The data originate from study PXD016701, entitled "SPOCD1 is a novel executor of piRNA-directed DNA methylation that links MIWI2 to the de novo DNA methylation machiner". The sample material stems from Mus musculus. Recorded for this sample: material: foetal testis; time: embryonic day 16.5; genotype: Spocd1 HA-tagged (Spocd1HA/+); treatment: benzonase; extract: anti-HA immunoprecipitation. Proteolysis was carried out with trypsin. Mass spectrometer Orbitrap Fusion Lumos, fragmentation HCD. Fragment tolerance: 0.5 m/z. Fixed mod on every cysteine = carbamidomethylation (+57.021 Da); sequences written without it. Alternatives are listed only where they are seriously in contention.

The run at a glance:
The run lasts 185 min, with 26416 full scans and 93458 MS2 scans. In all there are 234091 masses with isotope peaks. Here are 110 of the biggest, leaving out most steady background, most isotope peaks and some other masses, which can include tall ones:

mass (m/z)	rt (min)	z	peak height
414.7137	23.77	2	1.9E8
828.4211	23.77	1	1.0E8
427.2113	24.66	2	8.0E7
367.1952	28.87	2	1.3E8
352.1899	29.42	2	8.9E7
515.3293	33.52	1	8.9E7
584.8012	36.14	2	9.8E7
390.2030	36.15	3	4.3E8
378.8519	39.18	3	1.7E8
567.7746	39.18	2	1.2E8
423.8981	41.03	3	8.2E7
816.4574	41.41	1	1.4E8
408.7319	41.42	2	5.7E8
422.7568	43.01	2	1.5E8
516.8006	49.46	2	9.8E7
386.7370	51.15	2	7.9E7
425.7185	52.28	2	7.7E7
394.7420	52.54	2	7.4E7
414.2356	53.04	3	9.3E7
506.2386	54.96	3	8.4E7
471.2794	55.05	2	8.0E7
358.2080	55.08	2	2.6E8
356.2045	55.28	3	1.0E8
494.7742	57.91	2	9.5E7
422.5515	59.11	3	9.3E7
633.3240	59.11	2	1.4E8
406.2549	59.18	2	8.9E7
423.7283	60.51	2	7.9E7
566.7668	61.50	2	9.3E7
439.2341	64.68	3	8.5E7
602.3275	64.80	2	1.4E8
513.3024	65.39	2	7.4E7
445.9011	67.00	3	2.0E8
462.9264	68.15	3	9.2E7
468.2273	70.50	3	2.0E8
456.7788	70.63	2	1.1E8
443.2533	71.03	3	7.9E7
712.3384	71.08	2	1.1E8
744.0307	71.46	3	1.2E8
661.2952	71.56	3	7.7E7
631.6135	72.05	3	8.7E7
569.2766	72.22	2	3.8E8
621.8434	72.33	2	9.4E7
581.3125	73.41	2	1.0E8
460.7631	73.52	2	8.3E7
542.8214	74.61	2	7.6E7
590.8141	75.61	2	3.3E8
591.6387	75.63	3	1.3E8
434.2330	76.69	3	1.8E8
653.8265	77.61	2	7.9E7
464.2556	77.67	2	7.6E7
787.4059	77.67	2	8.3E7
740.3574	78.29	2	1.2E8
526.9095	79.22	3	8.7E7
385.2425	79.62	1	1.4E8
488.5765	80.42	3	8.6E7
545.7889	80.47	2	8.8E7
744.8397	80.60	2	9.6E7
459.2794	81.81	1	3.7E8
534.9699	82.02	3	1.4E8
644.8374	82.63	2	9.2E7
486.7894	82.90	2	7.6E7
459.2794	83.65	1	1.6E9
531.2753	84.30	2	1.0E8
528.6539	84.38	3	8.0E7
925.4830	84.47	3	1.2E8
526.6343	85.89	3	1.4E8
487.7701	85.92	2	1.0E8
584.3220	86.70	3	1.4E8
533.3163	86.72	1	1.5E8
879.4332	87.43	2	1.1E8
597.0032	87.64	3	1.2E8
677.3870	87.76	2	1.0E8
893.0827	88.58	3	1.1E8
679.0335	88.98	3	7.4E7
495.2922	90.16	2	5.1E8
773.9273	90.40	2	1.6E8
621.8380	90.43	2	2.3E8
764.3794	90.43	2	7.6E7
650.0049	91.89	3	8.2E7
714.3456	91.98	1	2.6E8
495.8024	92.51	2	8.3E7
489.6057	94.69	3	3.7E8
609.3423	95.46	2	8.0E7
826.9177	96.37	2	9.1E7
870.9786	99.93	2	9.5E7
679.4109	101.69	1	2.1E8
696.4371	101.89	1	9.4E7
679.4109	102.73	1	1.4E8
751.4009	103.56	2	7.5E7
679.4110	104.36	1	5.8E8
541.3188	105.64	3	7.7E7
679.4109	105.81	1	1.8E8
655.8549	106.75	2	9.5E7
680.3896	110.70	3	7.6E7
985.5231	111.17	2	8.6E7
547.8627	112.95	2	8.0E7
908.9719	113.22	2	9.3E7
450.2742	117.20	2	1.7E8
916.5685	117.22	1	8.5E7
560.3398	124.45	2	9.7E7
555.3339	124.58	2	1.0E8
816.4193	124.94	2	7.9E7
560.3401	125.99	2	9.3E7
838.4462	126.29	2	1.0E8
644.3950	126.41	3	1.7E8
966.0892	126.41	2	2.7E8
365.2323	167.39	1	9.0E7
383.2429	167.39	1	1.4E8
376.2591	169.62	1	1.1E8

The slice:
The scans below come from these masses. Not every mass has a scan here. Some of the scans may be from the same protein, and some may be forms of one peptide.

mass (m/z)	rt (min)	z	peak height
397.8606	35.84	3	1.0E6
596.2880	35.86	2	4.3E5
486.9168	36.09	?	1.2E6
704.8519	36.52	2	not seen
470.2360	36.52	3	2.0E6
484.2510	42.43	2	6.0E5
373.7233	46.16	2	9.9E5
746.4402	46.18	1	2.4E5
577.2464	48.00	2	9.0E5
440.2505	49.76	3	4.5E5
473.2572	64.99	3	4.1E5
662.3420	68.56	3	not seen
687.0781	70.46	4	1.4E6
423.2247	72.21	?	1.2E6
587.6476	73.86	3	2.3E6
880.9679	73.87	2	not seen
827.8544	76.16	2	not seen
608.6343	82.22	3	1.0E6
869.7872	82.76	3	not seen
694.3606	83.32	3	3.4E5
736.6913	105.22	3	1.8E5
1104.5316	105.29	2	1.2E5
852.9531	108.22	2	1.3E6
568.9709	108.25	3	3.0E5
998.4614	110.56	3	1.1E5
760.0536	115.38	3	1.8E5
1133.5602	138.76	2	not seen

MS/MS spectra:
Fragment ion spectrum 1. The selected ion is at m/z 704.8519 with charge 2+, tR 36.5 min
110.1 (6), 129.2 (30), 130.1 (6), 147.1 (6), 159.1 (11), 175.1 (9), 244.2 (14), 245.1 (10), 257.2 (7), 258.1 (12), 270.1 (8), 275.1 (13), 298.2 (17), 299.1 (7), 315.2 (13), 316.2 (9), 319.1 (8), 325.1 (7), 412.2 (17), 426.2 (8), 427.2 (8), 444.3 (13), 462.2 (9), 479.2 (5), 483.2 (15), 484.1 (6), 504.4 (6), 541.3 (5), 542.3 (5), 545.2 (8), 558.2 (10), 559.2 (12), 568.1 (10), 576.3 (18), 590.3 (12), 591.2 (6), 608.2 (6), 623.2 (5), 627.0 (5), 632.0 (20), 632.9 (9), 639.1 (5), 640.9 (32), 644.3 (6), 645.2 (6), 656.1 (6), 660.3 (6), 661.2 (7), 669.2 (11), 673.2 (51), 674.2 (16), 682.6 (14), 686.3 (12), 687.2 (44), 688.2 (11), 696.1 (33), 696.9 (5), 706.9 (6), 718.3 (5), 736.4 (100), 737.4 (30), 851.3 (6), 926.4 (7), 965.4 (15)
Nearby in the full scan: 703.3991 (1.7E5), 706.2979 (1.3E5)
Peptide candidates:
1. KWEGGDPGVAHQK - 0.99
Protein: Heat shock 70 kDa protein 12B (Hspa12b, Q9CZJ2)
Peak assignments: Imm-H (110.1) | y1-18 or y2-18^2 (129.2) | y1 (147.1) | Imm-W (159.1) | y2-18 (257.2) | y2-17 (258.1) | y2 (275.1) | b2-17 (298.2) | b2 (315.2) | y3 (412.2) | b3-17 (427.2) | b3 (444.3) | y4 or b4-18 (483.2) | b5-17 (541.3) | b5 (558.2) | y12^2 (640.9) | a6 (645.2) | b6-17 (656.1) | b6 (673.2) | b6 13C (674.2) | precursor-18^2 (696.1) | y7 (736.4) | y7 13C (737.4) | y8 (851.3) | b9 (926.4) | y10 (965.4)

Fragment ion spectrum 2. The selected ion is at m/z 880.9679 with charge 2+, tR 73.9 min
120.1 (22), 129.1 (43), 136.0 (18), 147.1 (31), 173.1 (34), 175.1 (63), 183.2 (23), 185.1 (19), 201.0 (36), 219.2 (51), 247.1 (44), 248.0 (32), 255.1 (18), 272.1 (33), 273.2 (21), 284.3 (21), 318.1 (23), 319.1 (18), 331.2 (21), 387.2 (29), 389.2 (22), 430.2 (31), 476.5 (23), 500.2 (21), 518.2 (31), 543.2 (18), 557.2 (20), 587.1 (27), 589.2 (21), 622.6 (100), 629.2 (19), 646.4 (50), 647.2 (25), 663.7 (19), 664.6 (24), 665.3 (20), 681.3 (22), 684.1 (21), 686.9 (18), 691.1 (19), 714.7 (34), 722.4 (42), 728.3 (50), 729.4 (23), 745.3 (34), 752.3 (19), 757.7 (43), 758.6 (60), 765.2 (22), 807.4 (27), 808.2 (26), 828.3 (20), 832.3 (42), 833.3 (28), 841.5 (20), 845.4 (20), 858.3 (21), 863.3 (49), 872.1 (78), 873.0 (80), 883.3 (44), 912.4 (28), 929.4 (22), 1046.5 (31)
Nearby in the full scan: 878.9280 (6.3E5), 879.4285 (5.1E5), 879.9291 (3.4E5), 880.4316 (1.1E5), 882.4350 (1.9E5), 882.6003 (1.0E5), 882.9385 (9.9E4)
Peptide candidates:
1. FVAAEQSVALGEEVRR - 0.99
Protein: Heat shock 70 kDa protein 12B (Hspa12b, Q9CZJ2)
Peak assignments: y1 (175.1) | a2 (219.2) | b2 (247.1) | b3 (318.1) | y2 (331.2) | b4 (389.2) | y3 (430.2) | b5-18 (500.2) | b5 (518.2) | y11^2 (622.6) | b6-17 (629.2) | b6 (646.4) | b6 13C (647.2) | y12^2 (686.9) | y13^2 (722.4) | y6 (745.3) | y15^2 (807.4) | b8 (832.3) | b8 13C (833.3) | y7-17 (841.5) | y7 (858.3) | precursor-18^2 (872.1) | y8-17 (912.4) | y8 (929.4)

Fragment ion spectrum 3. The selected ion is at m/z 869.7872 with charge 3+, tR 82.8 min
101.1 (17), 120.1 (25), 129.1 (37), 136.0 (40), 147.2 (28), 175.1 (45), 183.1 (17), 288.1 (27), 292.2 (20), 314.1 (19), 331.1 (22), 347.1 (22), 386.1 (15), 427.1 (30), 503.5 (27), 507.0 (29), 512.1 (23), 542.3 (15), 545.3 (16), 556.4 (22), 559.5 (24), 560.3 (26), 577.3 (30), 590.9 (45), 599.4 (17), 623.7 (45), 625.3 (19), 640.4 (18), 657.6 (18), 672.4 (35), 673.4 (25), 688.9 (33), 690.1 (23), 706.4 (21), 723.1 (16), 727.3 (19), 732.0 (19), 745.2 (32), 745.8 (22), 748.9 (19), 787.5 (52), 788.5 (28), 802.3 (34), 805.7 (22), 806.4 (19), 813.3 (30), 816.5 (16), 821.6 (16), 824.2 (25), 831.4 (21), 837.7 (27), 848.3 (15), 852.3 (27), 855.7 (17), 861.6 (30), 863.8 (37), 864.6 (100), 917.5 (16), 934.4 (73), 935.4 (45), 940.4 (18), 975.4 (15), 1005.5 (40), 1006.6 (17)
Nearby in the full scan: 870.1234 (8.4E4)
Peptide candidates:
1. VAQGIREEEVSYQLAFNKQELR - 0.99
Protein: Exocyst complex component 1 (Exoc1, Q8R3S6)
Peak assignments: Imm-F (120.1) | Imm-Y (136.0) | y1 (175.1) | y2 (288.1) | y8^2 (503.5) | b9^2 (507.0) | y4 (545.3) | b10^2 (556.4) | b11-18^2 (590.9) | y10^2 (623.7) | b6 (625.3) | b12-18^2 (672.4) | b13^2 (745.2) | y12^2 (748.9) | y6 (787.5) | y6 13C (788.5) | b14^2 (802.3) | y20^3 (813.3) | b15^2 (837.7) | precursor-18^3 (863.8) | y7-17 (917.5) | y7 (934.4) | y7 13C (935.4) | y8 (1005.5) | y8 13C (1006.6)

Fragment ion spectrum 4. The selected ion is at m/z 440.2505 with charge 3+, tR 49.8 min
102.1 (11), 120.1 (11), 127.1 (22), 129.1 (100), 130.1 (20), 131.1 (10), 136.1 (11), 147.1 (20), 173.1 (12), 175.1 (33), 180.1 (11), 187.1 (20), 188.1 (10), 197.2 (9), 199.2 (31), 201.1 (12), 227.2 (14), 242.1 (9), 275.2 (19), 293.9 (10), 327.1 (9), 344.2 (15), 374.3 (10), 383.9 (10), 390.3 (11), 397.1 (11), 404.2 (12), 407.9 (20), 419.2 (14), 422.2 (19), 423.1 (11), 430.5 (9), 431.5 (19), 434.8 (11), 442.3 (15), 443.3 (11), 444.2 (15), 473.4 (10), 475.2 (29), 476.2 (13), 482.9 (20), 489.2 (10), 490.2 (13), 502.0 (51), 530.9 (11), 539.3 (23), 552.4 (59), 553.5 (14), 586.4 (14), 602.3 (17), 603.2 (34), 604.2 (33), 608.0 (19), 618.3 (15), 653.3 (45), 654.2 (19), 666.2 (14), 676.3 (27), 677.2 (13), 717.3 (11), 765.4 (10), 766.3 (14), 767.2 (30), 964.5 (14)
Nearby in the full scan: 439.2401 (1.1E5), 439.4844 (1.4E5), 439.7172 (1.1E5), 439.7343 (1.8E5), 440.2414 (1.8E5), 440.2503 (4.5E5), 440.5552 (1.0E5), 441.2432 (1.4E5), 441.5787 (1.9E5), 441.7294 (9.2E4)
Peptide candidates:
1. LKISCLEAEKK - 0.99
Protein: Exocyst complex component 1 (Exoc1, Q8R3S6)
Peak assignments: y1-18 (129.1) | y1 (147.1) | b2 (242.1) | y2 (275.2) | y3 (404.2) | b4 (442.3) | y4 (475.2) | y8^2 (482.9) | y9^2 (539.3) | b5 (602.3) | y10^2 (603.2) | y6 (717.3) | y8 (964.5)

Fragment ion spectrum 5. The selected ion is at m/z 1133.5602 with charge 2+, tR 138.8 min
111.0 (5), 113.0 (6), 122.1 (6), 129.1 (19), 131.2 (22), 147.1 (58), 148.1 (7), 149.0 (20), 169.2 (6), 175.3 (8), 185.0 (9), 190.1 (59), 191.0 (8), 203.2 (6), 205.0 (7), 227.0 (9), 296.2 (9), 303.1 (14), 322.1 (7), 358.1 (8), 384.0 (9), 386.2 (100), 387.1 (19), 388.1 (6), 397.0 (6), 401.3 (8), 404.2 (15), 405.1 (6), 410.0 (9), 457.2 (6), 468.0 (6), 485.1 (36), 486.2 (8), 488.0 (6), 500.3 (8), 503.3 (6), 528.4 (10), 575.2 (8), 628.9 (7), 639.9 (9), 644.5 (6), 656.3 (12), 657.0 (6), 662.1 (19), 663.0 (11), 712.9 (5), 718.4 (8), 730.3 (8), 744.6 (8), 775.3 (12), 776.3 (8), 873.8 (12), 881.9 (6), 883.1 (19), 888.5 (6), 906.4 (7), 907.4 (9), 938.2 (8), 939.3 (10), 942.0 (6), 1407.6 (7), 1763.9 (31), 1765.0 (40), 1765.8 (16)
Peptide candidates:
1. (ac)-M(ox)LTVPEMGLQGLYISSSPER - 0.99
Protein: Heat shock 70 kDa protein 12B (Hspa12b, Q9CZJ2)
Peak assignments: y1 (175.3) | b1 (190.1) | b2 (303.1) | b3-18 (386.2) | b3-18 13C (387.1) | y3 (401.3) | b3 (404.2) | b4-18 (485.1) | b4-18 13C (486.2) | b4 (503.3) | y5 (575.2) | y6 (662.1) | y6 13C (663.0) | y7 (775.3) | y16 (1763.9) | y16 13C (1765.0)

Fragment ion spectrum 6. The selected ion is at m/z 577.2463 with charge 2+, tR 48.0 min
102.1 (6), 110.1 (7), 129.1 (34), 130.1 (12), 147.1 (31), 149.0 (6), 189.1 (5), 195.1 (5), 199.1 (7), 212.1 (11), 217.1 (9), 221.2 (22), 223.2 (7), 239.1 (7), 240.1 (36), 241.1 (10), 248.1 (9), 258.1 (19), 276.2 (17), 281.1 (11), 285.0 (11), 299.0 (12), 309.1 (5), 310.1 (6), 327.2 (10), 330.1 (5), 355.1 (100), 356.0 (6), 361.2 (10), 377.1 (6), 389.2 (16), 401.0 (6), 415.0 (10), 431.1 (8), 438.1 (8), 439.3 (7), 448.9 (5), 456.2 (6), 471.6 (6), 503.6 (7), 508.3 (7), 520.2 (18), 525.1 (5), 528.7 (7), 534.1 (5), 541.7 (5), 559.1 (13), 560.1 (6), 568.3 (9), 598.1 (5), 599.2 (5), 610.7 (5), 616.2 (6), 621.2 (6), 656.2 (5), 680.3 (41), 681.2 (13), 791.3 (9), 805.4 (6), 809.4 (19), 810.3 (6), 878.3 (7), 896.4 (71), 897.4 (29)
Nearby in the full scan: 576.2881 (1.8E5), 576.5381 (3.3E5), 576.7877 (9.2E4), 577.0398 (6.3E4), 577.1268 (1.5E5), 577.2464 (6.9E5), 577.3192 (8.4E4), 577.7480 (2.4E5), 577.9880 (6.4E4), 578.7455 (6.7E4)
Peptide candidates:
1. EQSECMLEK - 0.99
Protein: Heat shock 70 kDa protein 12B (Hspa12b, Q9CZJ2)
Peak assignments: a1 (102.1) | y1-18 (129.1) | y1 (147.1) | b2-18 (240.1) | b2 (258.1) | y2 (276.2) | b3-18 (327.2) | y3 (389.2) | y7^2 (448.9) | b4-18 (456.2) | y4 (520.2) | precursor-18^2 (568.3) | b5-18 (616.2) | y5 (680.3) | y5 13C (681.2) | y6-18 (791.3) | y6 (809.4) | y6 13C (810.3) | y7 (896.4) | y7 13C (897.4)

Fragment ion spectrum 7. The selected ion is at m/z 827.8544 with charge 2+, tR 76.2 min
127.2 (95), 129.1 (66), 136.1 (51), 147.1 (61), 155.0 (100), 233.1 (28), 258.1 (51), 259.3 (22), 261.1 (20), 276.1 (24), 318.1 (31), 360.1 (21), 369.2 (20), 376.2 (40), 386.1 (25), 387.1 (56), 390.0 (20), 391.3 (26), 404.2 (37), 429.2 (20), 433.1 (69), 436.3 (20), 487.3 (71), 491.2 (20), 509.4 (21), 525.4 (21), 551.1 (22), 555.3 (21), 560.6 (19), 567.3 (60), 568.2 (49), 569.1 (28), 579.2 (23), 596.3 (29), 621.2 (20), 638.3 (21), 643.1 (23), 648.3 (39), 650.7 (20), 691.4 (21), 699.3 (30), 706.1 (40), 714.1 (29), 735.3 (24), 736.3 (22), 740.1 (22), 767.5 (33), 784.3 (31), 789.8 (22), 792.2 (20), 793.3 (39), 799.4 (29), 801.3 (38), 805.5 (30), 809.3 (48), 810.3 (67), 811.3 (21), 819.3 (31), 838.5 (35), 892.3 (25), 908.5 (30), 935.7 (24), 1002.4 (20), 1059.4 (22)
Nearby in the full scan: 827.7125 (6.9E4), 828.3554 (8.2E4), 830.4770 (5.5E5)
Peptide candidates:
1. GPYDYGSNSFYQEK - 0.99
Protein: Homeobox protein Hox-C6 (Hoxc6, P10629)
Peak assignments: a2 (127.2) | y1-18 (129.1) | Imm-Y (136.1) | y1 (147.1) | b2 (155.0) | y2 (276.1) | b3 (318.1) | y3 (404.2) | b4 (433.1) | y4 (567.3) | b5 (596.3) | b7 (740.1) | y13^2 (799.4) | y6 (801.3) | y8 (1002.4) | y9 (1059.4)

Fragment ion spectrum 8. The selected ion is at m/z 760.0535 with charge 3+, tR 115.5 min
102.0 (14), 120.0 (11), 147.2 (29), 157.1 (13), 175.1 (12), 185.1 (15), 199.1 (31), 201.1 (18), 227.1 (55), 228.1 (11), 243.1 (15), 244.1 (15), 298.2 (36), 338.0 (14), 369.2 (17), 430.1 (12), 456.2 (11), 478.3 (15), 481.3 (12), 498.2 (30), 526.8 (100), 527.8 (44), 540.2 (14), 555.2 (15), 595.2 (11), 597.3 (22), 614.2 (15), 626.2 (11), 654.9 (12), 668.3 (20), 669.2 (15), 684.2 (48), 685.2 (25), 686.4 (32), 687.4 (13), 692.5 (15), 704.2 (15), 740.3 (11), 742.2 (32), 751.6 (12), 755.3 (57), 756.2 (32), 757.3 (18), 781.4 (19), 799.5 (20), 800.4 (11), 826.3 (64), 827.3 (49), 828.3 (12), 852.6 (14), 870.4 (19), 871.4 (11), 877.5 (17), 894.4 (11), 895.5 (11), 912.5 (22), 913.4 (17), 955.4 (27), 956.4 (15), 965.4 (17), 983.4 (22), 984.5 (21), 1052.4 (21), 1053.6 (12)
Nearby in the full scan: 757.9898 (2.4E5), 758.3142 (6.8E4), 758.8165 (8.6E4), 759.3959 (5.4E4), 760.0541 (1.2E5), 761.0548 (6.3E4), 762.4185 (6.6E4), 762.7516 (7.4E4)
Peptide candidates:
1. EDAEKLLIALEPEAASVYCR as its M+1 isotope - 0.99
Protein: Heat shock 70 kDa protein 12B (Hspa12b, Q9CZJ2)
Peak assignments: a1 (102.0) | y1-18 (157.1) | y1 (175.1) | b2-18 (227.1) | b3-18 (298.2) | y8^2 (478.3) | y3 (498.2) | y9^2 (526.8) | b5-18 (555.2) | y4 (597.3) | b6-18 (668.3) | y5 (684.2) | y5 13C (685.2) | b6 (686.4) | b6 13C (687.4) | y13^2 (740.3) | y6 (755.3) | y6 13C (756.2) | b7 (799.5) | b7 13C (800.4) | y7 (826.3) | b8 (912.5) | y8 (955.4) | y8 13C (956.4) | b9 (983.4) | y9 (1052.4) | y9 13C (1053.6)

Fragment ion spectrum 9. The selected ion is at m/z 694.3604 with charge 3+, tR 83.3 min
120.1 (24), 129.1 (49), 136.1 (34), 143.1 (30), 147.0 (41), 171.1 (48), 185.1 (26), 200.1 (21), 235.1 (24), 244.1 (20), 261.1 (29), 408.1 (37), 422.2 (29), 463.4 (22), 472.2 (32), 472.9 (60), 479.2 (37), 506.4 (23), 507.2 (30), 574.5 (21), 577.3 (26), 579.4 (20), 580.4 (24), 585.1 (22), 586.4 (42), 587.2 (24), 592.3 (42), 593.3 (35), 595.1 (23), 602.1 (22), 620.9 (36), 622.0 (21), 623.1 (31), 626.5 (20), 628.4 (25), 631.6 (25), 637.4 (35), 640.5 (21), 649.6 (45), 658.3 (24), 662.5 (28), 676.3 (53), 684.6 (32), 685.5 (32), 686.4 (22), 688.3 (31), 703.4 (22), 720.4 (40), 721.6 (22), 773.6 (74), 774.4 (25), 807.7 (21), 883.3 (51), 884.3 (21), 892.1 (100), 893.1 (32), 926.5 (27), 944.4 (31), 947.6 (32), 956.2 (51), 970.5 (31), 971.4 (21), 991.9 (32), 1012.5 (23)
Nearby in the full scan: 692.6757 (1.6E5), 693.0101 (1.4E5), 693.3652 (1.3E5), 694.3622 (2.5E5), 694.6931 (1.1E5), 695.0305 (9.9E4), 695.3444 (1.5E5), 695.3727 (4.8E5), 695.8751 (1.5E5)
Against scan 3, this peptide measures about 526.28 Da lighter. Recurring here: that scan's b9^2. Moved by the same mass: scan 3's y6 to 261.1 (y2 here), y7 to 408.1 (y3 here), y8 to 479.2 (y4 here).
Peptide candidates:
1. VAQGIREEEVSYQLAFNK - 0.99
Protein: Exocyst complex component 1 (Exoc1, Q8R3S6)
Peak assignments: Imm-F (120.1) | Imm-Y (136.1) | a2 (143.1) | y1 (147.0) | b2 (171.1) | y2-17 (244.1) | y2 (261.1) | y3 (408.1) | y4 (479.2) | b9^2 (507.2) | y5 (592.3) | y15^3 (595.1) | precursor-18^3 (688.3) | y6-17 (703.4) | y6 (720.4) | y7 or b8 (883.3) | y15^2 (892.1) | y16^2 (956.2) | y8 (970.5) | y8 13C (971.4) | y17^2 (991.9) | b9 (1012.5)

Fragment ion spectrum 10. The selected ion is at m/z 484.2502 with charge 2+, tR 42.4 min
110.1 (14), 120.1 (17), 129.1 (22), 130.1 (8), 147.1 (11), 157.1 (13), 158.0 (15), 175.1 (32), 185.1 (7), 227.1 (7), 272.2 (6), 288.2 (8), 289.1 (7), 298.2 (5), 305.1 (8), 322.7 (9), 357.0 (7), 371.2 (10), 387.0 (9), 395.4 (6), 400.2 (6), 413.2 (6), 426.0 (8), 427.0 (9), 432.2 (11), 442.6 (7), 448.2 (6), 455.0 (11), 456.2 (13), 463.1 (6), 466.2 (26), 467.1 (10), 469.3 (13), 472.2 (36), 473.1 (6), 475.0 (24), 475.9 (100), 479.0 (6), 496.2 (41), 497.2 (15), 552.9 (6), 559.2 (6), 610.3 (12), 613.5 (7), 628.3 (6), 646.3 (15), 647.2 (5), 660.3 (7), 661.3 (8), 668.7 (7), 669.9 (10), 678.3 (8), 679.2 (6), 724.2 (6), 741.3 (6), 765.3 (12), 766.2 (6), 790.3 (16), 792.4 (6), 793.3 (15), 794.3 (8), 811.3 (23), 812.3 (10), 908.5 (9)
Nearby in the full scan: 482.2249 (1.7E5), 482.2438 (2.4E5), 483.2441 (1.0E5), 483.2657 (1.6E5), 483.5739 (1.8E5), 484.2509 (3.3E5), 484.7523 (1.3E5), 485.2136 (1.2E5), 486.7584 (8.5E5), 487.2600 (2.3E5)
Peptide candidates:
1. RSIDSSFR - 0.99
Protein: Heat shock 70 kDa protein 12B (Hspa12b, Q9CZJ2)
Peak assignments: Imm-F (120.1) | a1 (129.1) | y1-18 (157.1) | y1-17 (158.0) | y1 (175.1) | b2-17 (227.1) | y2-17 (305.1) | b4 (472.2) | b4 13C (473.1) | precursor-18^2 (475.0) | y4 (496.2) | y4 13C (497.2) | b5 (559.2) | b6-18 (628.3) | b6 (646.3) | b6 13C (647.2) | y6 (724.2) | b7 (793.3) | y7 (811.3) | y7 13C (812.3)

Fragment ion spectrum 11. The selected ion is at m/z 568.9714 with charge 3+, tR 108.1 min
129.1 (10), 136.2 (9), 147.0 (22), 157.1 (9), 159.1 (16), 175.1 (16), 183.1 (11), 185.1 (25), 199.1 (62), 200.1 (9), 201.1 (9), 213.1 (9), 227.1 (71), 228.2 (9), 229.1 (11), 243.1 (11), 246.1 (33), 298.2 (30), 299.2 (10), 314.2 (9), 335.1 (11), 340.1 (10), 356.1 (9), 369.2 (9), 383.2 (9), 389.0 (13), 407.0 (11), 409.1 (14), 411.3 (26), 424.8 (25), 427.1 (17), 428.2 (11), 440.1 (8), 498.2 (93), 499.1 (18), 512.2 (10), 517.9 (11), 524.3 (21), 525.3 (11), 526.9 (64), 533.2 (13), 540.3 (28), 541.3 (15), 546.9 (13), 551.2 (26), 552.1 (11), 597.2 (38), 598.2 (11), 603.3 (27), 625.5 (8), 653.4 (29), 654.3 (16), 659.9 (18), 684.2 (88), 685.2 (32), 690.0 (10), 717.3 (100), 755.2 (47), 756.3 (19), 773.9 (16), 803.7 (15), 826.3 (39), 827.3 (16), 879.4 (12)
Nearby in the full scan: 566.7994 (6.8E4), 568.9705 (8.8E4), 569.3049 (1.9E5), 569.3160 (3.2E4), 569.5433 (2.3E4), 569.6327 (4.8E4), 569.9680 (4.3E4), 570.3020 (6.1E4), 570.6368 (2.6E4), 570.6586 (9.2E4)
Peptide candidates:
1. LLIALEPEAASVYCR - 0.99
Protein: Heat shock 70 kDa protein 12B (Hspa12b, Q9CZJ2)
Peak assignments: y1-18 (157.1) | y1 (175.1) | a2 (199.1) | b2 (227.1) | y2 (335.1) | b3 (340.1) | a4 (383.2) | b4 (411.3) | b8^2 (440.1) | y3 (498.2) | y3 13C (499.1) | b5 (524.3) | y9^2 (526.9) | y4 (597.2) | y4 13C (598.2) | b6 (653.4) | b6 13C (654.3) | y5 (684.2) | y5 13C (685.2) | y6 (755.2) | y6 13C (756.3) | y7 (826.3) | y7 13C (827.3) | b8 (879.4)

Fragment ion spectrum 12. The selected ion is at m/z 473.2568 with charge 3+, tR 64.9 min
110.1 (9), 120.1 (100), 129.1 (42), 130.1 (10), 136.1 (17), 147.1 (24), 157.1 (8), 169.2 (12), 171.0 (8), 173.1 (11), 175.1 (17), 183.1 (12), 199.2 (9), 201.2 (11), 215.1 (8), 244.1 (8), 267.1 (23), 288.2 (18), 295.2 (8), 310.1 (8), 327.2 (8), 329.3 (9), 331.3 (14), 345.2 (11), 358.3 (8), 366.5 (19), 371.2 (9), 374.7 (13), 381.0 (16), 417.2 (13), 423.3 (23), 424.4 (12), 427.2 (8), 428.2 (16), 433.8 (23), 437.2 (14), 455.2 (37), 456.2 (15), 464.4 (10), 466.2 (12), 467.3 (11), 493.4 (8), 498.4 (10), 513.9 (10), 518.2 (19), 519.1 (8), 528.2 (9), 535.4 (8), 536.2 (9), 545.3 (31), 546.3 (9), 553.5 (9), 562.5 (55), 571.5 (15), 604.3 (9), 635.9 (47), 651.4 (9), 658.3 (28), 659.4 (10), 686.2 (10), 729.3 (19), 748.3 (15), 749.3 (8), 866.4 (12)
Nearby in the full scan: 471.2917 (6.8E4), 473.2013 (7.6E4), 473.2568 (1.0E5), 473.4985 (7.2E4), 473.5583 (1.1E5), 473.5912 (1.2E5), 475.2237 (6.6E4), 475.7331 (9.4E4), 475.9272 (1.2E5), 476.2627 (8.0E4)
Peptide candidates:
1. FFKEHALQELR - 0.99
Protein: Heat shock 70 kDa protein 12B (Hspa12b, Q9CZJ2)
Peak assignments: Imm-H (110.1) | Imm-F (120.1) | y1-18 (157.1) | y1 (175.1) | a2 (267.1) | y2 (288.2) | b2 (295.2) | b5^2 (345.2) | y3 (417.2) | b3 (423.3) | b7-18^2 (428.2) | y7^2 (433.8) | b7^2 (437.2) | y8^2 (498.4) | y4-17 (528.2) | b4-17 (535.4) | y4 (545.3) | y4 13C (546.3) | y9^2 (562.5) | y10^2 (635.9) | y5 (658.3) | y5 13C (659.4) | y6 (729.3) | y7 (866.4)

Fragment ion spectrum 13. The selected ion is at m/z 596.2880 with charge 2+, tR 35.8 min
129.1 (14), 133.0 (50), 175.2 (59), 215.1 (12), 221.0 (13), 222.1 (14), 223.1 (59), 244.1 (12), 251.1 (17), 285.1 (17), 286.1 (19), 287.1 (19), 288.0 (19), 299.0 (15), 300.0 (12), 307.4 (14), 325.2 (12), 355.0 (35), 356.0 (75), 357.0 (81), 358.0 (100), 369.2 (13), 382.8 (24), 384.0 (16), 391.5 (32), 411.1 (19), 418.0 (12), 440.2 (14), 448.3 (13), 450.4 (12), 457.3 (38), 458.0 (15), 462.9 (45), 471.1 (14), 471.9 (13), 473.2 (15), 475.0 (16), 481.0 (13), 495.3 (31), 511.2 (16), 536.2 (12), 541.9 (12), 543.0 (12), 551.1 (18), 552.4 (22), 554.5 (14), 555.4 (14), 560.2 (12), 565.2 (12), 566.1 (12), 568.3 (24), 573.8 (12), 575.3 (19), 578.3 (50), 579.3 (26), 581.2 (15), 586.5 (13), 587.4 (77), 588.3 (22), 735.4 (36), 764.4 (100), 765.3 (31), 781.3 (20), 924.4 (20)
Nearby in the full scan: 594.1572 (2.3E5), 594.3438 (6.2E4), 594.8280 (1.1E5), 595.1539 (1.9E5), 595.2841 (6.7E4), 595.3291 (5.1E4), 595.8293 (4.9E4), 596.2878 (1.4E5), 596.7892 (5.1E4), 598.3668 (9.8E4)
Peptide candidates:
1. SYCPARPGQR - 0.99
Protein: Heat shock 70 kDa protein 12B (Hspa12b, Q9CZJ2)
Peak assignments: y1 (175.2) | a2 (223.1) | b2 (251.1) | y5^2 (307.4) | y7^2 (391.5) | b3 (411.1) | y4 (457.3) | precursor-18^2 (587.4) | b6 (735.4)

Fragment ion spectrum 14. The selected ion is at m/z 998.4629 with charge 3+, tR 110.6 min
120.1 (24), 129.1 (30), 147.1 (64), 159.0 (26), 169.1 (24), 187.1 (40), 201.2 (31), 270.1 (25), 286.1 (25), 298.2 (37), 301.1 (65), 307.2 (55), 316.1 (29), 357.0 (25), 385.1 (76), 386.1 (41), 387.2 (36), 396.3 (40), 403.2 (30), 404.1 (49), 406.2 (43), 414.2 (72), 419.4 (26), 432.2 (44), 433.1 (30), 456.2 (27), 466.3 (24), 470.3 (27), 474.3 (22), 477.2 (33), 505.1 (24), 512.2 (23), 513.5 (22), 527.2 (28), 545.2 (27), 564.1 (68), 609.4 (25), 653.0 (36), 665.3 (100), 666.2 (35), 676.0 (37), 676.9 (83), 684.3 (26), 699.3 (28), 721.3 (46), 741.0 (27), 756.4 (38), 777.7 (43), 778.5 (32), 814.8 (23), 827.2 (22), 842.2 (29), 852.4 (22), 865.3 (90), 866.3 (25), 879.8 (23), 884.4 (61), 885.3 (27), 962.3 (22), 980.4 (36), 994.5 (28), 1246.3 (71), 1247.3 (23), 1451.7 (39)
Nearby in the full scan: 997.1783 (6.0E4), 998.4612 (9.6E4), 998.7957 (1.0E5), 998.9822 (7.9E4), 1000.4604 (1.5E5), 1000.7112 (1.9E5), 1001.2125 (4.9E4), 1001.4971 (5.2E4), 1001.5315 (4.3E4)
Peptide candidates:
1. VSESVADDSSSRDSFTQSLESLTSGLCK as its M+1 isotope - 0.90
Protein: Lysine-specific demethylase 3B (Kdm3b, Q6ZPY7)
Peak assignments: Imm-F (120.1) | y1-18 (129.1) | y1 (147.1) | a2 (159.0) | b2-18 (169.1) | b2 (187.1) | y2 (307.2) | b3 (316.1) | b4-18 (385.1) | b4 (403.2) | a5 (474.3) | y4 (477.2) | y5 (564.1) | y6 (665.3) | y6 13C (666.2) | b16-18^2 or b16-17^2 (827.2) | y8 (865.3) | y8 13C (866.3) | y9 (994.5) | y23^2 (1246.3)

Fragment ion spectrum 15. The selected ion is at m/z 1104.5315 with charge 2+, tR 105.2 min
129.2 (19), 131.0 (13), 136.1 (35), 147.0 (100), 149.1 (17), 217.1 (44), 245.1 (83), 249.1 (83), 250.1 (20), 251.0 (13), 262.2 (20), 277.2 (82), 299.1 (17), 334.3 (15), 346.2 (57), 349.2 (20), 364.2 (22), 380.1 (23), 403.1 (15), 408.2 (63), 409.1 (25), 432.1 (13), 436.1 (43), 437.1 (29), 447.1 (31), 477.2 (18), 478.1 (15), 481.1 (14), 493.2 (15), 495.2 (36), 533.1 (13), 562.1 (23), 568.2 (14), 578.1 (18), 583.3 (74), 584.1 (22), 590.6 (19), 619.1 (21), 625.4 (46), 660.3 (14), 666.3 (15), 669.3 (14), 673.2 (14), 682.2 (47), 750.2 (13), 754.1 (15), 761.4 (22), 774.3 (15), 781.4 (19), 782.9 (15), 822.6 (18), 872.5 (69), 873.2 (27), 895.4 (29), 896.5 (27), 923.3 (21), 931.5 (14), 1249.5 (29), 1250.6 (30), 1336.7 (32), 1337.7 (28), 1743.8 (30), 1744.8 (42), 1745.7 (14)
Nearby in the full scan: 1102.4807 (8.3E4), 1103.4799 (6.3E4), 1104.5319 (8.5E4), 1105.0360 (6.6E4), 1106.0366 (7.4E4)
Peptide candidates:
1. IYSTPFYSPQENVVFSSSR - 0.99
Protein: Homeobox protein Hox-C6 (Hoxc6, P10629)
Peak assignments: Imm-Y (136.1) | y2-17 (245.1) | a2 (249.1) | y2 (262.2) | b2 (277.2) | b3-18 (346.2) | y3 (349.2) | b3 (364.2) | y4 (436.1) | b4-18 (447.1) | b5 (562.1) | y5 (583.3) | y5 13C (584.1) | y11^2 (625.4) | y12^2 (669.3) | y6 (682.2) | y13^2 (750.2) | y7 (781.4) | b7 or y15^2 (872.5) | y8 (895.4) | a8 (931.5) | y11 (1249.5) | y12 (1336.7) | y12 13C (1337.7) | y15 (1743.8)

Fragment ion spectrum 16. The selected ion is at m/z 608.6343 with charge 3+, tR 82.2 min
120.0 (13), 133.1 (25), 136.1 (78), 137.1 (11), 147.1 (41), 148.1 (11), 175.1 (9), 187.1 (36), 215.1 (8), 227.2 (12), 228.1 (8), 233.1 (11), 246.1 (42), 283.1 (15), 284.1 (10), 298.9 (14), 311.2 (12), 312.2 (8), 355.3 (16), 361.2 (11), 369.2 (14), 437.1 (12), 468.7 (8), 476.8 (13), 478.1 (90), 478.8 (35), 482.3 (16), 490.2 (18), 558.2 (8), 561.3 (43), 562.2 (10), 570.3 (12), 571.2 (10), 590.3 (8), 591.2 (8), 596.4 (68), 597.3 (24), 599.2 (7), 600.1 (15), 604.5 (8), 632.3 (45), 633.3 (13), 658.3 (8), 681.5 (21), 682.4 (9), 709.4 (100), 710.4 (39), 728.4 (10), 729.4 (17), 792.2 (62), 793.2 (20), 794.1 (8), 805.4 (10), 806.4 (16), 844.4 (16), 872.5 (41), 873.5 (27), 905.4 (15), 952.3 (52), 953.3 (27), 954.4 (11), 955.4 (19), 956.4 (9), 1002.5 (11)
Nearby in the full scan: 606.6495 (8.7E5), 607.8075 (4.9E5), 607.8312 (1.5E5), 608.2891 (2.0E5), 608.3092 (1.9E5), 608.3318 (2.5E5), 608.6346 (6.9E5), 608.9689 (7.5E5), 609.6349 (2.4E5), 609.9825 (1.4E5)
Peptide candidates:
1. RVLINLYCCAAEDAR - 0.99
Protein: Heat shock 70 kDa protein 12B (Hspa12b, Q9CZJ2)
Peak assignments: Imm-Y (136.1) | y1 (175.1) | y2 (246.1) | b5^2 (298.9) | b6^2 (355.3) | y3 (361.2) | b3 (369.2) | y8^2 (476.8) | b4 (482.3) | y4 (490.2) | y9^2 (558.2) | y5 (561.3) | y5 13C (562.2) | b5 (596.4) | b5 13C (597.3) | y6 (632.3) | y6 13C (633.3) | a6 (681.5) | b6 (709.4) | b6 13C (710.4) | y12^2 (728.4) | y7 (792.2) | y7 13C (793.2) | b7 (872.5) | b7 13C (873.5) | y8 (952.3) | y8 13C (953.3)

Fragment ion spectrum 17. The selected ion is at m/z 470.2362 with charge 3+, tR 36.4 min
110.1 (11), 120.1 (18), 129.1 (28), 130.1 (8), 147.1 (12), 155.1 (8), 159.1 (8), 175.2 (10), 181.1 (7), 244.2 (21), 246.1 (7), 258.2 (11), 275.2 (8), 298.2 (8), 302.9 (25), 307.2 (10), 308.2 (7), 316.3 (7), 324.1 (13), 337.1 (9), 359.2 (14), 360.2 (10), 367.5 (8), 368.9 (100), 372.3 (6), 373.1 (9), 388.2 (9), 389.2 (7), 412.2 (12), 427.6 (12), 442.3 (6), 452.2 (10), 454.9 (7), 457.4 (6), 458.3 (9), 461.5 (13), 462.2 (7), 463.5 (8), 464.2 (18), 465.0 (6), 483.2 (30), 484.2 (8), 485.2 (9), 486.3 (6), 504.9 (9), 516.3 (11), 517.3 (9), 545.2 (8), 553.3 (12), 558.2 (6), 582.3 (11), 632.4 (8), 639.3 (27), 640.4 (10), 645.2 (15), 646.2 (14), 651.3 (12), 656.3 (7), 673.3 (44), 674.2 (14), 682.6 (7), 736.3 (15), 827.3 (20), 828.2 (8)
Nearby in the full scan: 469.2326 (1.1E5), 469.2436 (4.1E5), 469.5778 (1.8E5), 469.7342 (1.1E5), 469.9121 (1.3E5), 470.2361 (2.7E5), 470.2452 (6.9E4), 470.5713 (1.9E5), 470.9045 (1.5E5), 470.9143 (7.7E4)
Same neutral mass as scan 1, in a different charge state and at about the same time. Shared peaks include scan 1's b5, b6, y1, y2, y3 and y7.
Peptide candidates:
1. KWEGGDPGVAHQK - 0.99
Protein: Heat shock 70 kDa protein 12B (Hspa12b, Q9CZJ2)
Peak assignments: Imm-H (110.1) | y1-18 (129.1) | y1 (147.1) | Imm-W (159.1) | y2 (275.2) | b2-17 (298.2) | b6^2 (337.1) | y7^2 (368.9) | y3 (412.2) | b5 (558.2) | y5 (582.3) | y6 (639.3) | y6 13C (640.4) | b6-17 (656.3) | b6 (673.3) | b6 13C (674.2) | y7 (736.3) | b8 (827.3) | b8 13C (828.2)

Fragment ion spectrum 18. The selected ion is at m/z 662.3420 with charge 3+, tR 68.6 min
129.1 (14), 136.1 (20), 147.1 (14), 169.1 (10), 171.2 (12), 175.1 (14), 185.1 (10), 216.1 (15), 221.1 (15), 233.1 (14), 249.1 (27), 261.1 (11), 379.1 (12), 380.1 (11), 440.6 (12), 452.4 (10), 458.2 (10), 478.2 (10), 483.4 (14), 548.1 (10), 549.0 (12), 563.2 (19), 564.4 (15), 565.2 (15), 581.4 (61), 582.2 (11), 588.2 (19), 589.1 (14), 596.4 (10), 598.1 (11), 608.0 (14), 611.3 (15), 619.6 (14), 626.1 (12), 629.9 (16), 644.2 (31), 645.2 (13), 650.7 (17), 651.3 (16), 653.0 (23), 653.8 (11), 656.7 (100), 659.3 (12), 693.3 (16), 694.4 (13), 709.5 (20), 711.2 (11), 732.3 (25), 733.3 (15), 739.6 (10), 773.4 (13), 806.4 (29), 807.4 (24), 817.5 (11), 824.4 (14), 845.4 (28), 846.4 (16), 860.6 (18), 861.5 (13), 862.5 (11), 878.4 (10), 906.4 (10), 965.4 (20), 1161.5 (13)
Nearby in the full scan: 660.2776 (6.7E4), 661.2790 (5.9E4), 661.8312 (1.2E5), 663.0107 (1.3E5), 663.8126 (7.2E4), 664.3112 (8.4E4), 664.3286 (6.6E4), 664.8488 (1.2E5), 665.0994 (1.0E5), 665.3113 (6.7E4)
Peptide candidates:
1. QHSSGTLLPVSSEKDMIR - 0.99
Protein: Exocyst complex component 1 (Exoc1, Q8R3S6)
Peak assignments: y1 (175.1) | b2-17 or b5^2 (249.1) | b9-18^2 (452.4) | y8^2 (483.4) | y10^2 (581.4) | b6 or b12^2 (598.1) | y5-18 (644.2) | y5-18 13C (645.2) | precursor-18^3 (656.7) | b7-18 (693.3) | b7 (711.2) | y14^2 or y6-18 (773.4) | b8-18 (806.4) | b8 (824.4) | y16^2 (860.6) | y7 (878.4) | y8 (965.4) | y10 (1161.5)

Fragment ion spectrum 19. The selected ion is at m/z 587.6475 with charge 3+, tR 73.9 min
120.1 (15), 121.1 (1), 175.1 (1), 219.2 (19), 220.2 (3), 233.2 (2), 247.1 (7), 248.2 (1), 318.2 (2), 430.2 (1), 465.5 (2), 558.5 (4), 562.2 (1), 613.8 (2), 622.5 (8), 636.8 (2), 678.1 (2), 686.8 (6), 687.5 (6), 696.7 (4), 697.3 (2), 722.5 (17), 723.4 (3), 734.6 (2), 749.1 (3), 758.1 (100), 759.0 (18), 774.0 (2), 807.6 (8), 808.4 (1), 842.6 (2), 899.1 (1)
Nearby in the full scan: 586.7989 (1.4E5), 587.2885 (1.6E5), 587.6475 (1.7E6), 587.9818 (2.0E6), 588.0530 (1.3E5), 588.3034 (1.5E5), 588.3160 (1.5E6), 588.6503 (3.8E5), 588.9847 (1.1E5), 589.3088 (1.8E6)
Same neutral mass as scan 2, in a different charge state and at about the same time. Recurring here: scan 2's b2, b3, y11^2, y12^2, y13^2 and y15^2.
Peptide candidates:
1. FVAAEQSVALGEEVRR - 0.99
Protein: Heat shock 70 kDa protein 12B (Hspa12b, Q9CZJ2)
Peak assignments: Imm-F (120.1) | a2 (219.2) | b2 (247.1) | b3 (318.2) | y10^2 (558.5) | y11^2 (622.5) | y12^2 (686.8) | y13^2 (722.5) | y14-18^2 (749.1) | y14^2 (758.1) | y15^2 (807.6)

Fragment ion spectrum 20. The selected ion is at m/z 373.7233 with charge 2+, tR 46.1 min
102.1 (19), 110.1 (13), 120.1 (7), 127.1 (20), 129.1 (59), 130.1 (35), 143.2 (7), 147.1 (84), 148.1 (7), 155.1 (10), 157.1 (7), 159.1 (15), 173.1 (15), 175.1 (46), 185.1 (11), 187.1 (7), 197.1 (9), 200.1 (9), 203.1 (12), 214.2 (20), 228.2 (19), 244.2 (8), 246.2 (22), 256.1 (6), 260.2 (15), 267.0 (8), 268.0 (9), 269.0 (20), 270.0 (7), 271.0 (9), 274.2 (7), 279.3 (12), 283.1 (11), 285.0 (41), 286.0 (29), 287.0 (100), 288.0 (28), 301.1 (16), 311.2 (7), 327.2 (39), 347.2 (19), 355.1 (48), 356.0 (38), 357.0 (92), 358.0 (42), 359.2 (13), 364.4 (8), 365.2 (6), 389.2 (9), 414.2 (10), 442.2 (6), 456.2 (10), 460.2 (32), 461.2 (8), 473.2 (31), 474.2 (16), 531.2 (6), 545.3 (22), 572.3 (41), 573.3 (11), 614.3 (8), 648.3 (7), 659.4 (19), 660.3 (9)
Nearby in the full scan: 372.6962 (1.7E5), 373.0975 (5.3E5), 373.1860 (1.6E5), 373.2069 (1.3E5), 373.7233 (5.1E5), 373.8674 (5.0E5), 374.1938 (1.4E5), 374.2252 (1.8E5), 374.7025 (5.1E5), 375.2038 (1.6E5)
Peptide candidates:
1. SSVNLVK - 0.95
Protein: Heat shock 70 kDa protein 12B (Hspa12b, Q9CZJ2)
Peak assignments: y1-18 (129.1) | y1 or a2 (147.1) | b2-18 (157.1) | b2 (175.1) | y2-18 (228.2) | y2 (246.2) | b3-18 (256.1) | b3 (274.2) | y5^2 (287.0) | y4-17 (456.2) | y4 (473.2) | y5 (572.3) | y5 13C (573.3) | y6 (659.4) | y6 13C (660.3)

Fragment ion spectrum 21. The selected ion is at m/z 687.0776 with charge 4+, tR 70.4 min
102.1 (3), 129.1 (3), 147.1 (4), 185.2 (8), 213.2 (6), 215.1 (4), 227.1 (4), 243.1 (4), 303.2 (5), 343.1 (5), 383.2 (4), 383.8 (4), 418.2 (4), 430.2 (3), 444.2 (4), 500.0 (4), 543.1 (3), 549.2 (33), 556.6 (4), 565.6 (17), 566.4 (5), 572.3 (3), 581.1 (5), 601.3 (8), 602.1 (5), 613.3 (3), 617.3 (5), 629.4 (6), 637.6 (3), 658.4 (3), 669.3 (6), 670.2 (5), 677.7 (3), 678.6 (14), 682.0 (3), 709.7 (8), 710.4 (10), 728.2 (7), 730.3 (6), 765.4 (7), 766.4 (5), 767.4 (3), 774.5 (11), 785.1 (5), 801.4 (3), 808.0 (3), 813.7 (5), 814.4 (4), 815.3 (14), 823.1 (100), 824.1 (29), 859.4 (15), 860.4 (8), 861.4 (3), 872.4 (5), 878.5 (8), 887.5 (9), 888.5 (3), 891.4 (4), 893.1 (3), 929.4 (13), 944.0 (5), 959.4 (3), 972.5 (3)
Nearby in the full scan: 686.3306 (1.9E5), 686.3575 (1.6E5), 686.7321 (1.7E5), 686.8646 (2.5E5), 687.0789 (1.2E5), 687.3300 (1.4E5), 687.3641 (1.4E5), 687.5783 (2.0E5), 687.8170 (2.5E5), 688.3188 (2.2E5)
Peptide candidates:
1. KCGALSLELEPEGCPENTGTSPSRR - 0.90
Protein: Heat shock 70 kDa protein 12B (Hspa12b, Q9CZJ2)
Peak assignments: y3 (418.2) | y15^3 (549.2) | y11^2 (601.3) | b6 (617.3) | b7 (730.3) | y14^2 (774.5) | y15^2 (823.1) | b8 (859.4) | b8 13C (860.4) | y16^2 (887.5) | y17^2 (944.0) | b9 (972.5)

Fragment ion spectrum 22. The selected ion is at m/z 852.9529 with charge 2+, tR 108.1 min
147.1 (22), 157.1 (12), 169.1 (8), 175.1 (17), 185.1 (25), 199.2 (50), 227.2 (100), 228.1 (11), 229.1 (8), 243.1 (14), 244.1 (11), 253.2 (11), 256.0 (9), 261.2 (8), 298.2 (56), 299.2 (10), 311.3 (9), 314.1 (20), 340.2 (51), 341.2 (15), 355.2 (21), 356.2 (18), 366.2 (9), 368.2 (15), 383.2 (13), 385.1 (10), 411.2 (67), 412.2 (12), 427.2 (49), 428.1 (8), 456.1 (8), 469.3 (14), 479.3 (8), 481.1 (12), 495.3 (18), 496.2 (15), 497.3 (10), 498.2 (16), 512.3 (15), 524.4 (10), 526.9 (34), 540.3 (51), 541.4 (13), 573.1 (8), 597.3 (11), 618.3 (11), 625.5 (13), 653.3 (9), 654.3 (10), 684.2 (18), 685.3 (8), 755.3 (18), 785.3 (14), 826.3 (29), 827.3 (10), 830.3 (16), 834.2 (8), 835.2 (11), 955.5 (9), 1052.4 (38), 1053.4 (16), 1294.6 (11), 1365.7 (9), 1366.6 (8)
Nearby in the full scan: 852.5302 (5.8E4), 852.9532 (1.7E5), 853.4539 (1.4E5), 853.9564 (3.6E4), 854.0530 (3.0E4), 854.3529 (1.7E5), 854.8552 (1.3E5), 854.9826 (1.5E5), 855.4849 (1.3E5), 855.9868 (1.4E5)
Same neutral mass as scan 11, in a different charge state and at about the same time. The peaks in common include scan 11's b6, y1, y3, y4, y5, y6, y7 and y9^2.
Peptide candidates:
1. LLIALEPEAASVYCR - 0.99
Protein: Heat shock 70 kDa protein 12B (Hspa12b, Q9CZJ2)
Peak assignments: y1-18 (157.1) | y1 (175.1) | a2 (199.2) | b2 (227.2) | b3 (340.2) | a4 (383.2) | b4 (411.2) | b4 13C (412.2) | y3-17 (481.1) | y3 (498.2) | b5 (524.4) | y9^2 (526.9) | y4 (597.3) | b6 (653.3) | y5 (684.2) | y5 13C (685.3) | y6 (755.3) | y7 (826.3) | y7 13C (827.3) | y9 (1052.4) | y9 13C (1053.4) | y11 (1294.6) | y12 (1365.7) | y12 13C (1366.6)

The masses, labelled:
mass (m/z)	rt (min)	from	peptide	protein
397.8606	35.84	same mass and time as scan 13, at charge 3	SYCPARPGQR	Hspa12b
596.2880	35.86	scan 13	SYCPARPGQR	Hspa12b
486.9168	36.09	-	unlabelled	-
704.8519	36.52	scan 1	KWEGGDPGVAHQK	Hspa12b
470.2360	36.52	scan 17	KWEGGDPGVAHQK	Hspa12b
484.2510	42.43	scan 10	RSIDSSFR	Hspa12b
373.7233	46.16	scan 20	SSVNLVK	Hspa12b
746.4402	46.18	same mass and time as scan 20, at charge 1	SSVNLVK	Hspa12b
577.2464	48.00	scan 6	EQSECMLEK	Hspa12b
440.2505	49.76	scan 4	LKISCLEAEKK	Exoc1
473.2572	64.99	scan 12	FFKEHALQELR	Hspa12b
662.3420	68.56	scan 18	QHSSGTLLPVSSEKDMIR	Exoc1
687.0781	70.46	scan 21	KCGALSLELEPEGCPENTGTSPSRR	Hspa12b
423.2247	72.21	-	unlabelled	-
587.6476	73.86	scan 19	FVAAEQSVALGEEVRR	Hspa12b
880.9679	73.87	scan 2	FVAAEQSVALGEEVRR	Hspa12b
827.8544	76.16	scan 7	GPYDYGSNSFYQEK	Hoxc6
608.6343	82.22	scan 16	RVLINLYCCAAEDAR	Hspa12b
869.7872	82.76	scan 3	VAQGIREEEVSYQLAFNKQELR	Exoc1
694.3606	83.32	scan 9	VAQGIREEEVSYQLAFNK	Exoc1
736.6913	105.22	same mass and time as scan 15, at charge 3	IYSTPFYSPQENVVFSSSR	Hoxc6
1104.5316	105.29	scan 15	IYSTPFYSPQENVVFSSSR	Hoxc6
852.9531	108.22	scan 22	LLIALEPEAASVYCR	Hspa12b
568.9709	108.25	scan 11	LLIALEPEAASVYCR	Hspa12b
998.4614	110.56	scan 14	VSESVADDSSSRDSFTQSLESLTSGLCK as its M+1 isotope	Kdm3b
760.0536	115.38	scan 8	EDAEKLLIALEPEAASVYCR as its M+1 isotope	Hspa12b
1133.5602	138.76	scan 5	(ac)-M(ox)LTVPEMGLQGLYISSSPER	Hspa12b

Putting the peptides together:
- Scans 1, 2, 5, 6, 8, 10, 11, 12, 13, 16, 17, 19, 20, 21 and 22: 12 peptides of Heat shock 70 kDa protein 12B (Hspa12b, Q9CZJ2). These scans cover residues 1-20, 90-102, 179-198, 232-251, 275-282, 433-439, 577-617 and 626-650 of its 685 residues.
- Scans 3, 4, 9 and 18: 4 peptides of Exocyst complex component 1 (Exoc1, Q8R3S6). These scans cover residues 563-580, 743-753 and 789-810 of its 894 residues.
- Scans 7 and 15: 2 peptides of Homeobox protein Hox-C6 (Hoxc6, P10629). These scans cover residues 49-81 of its 235 residues.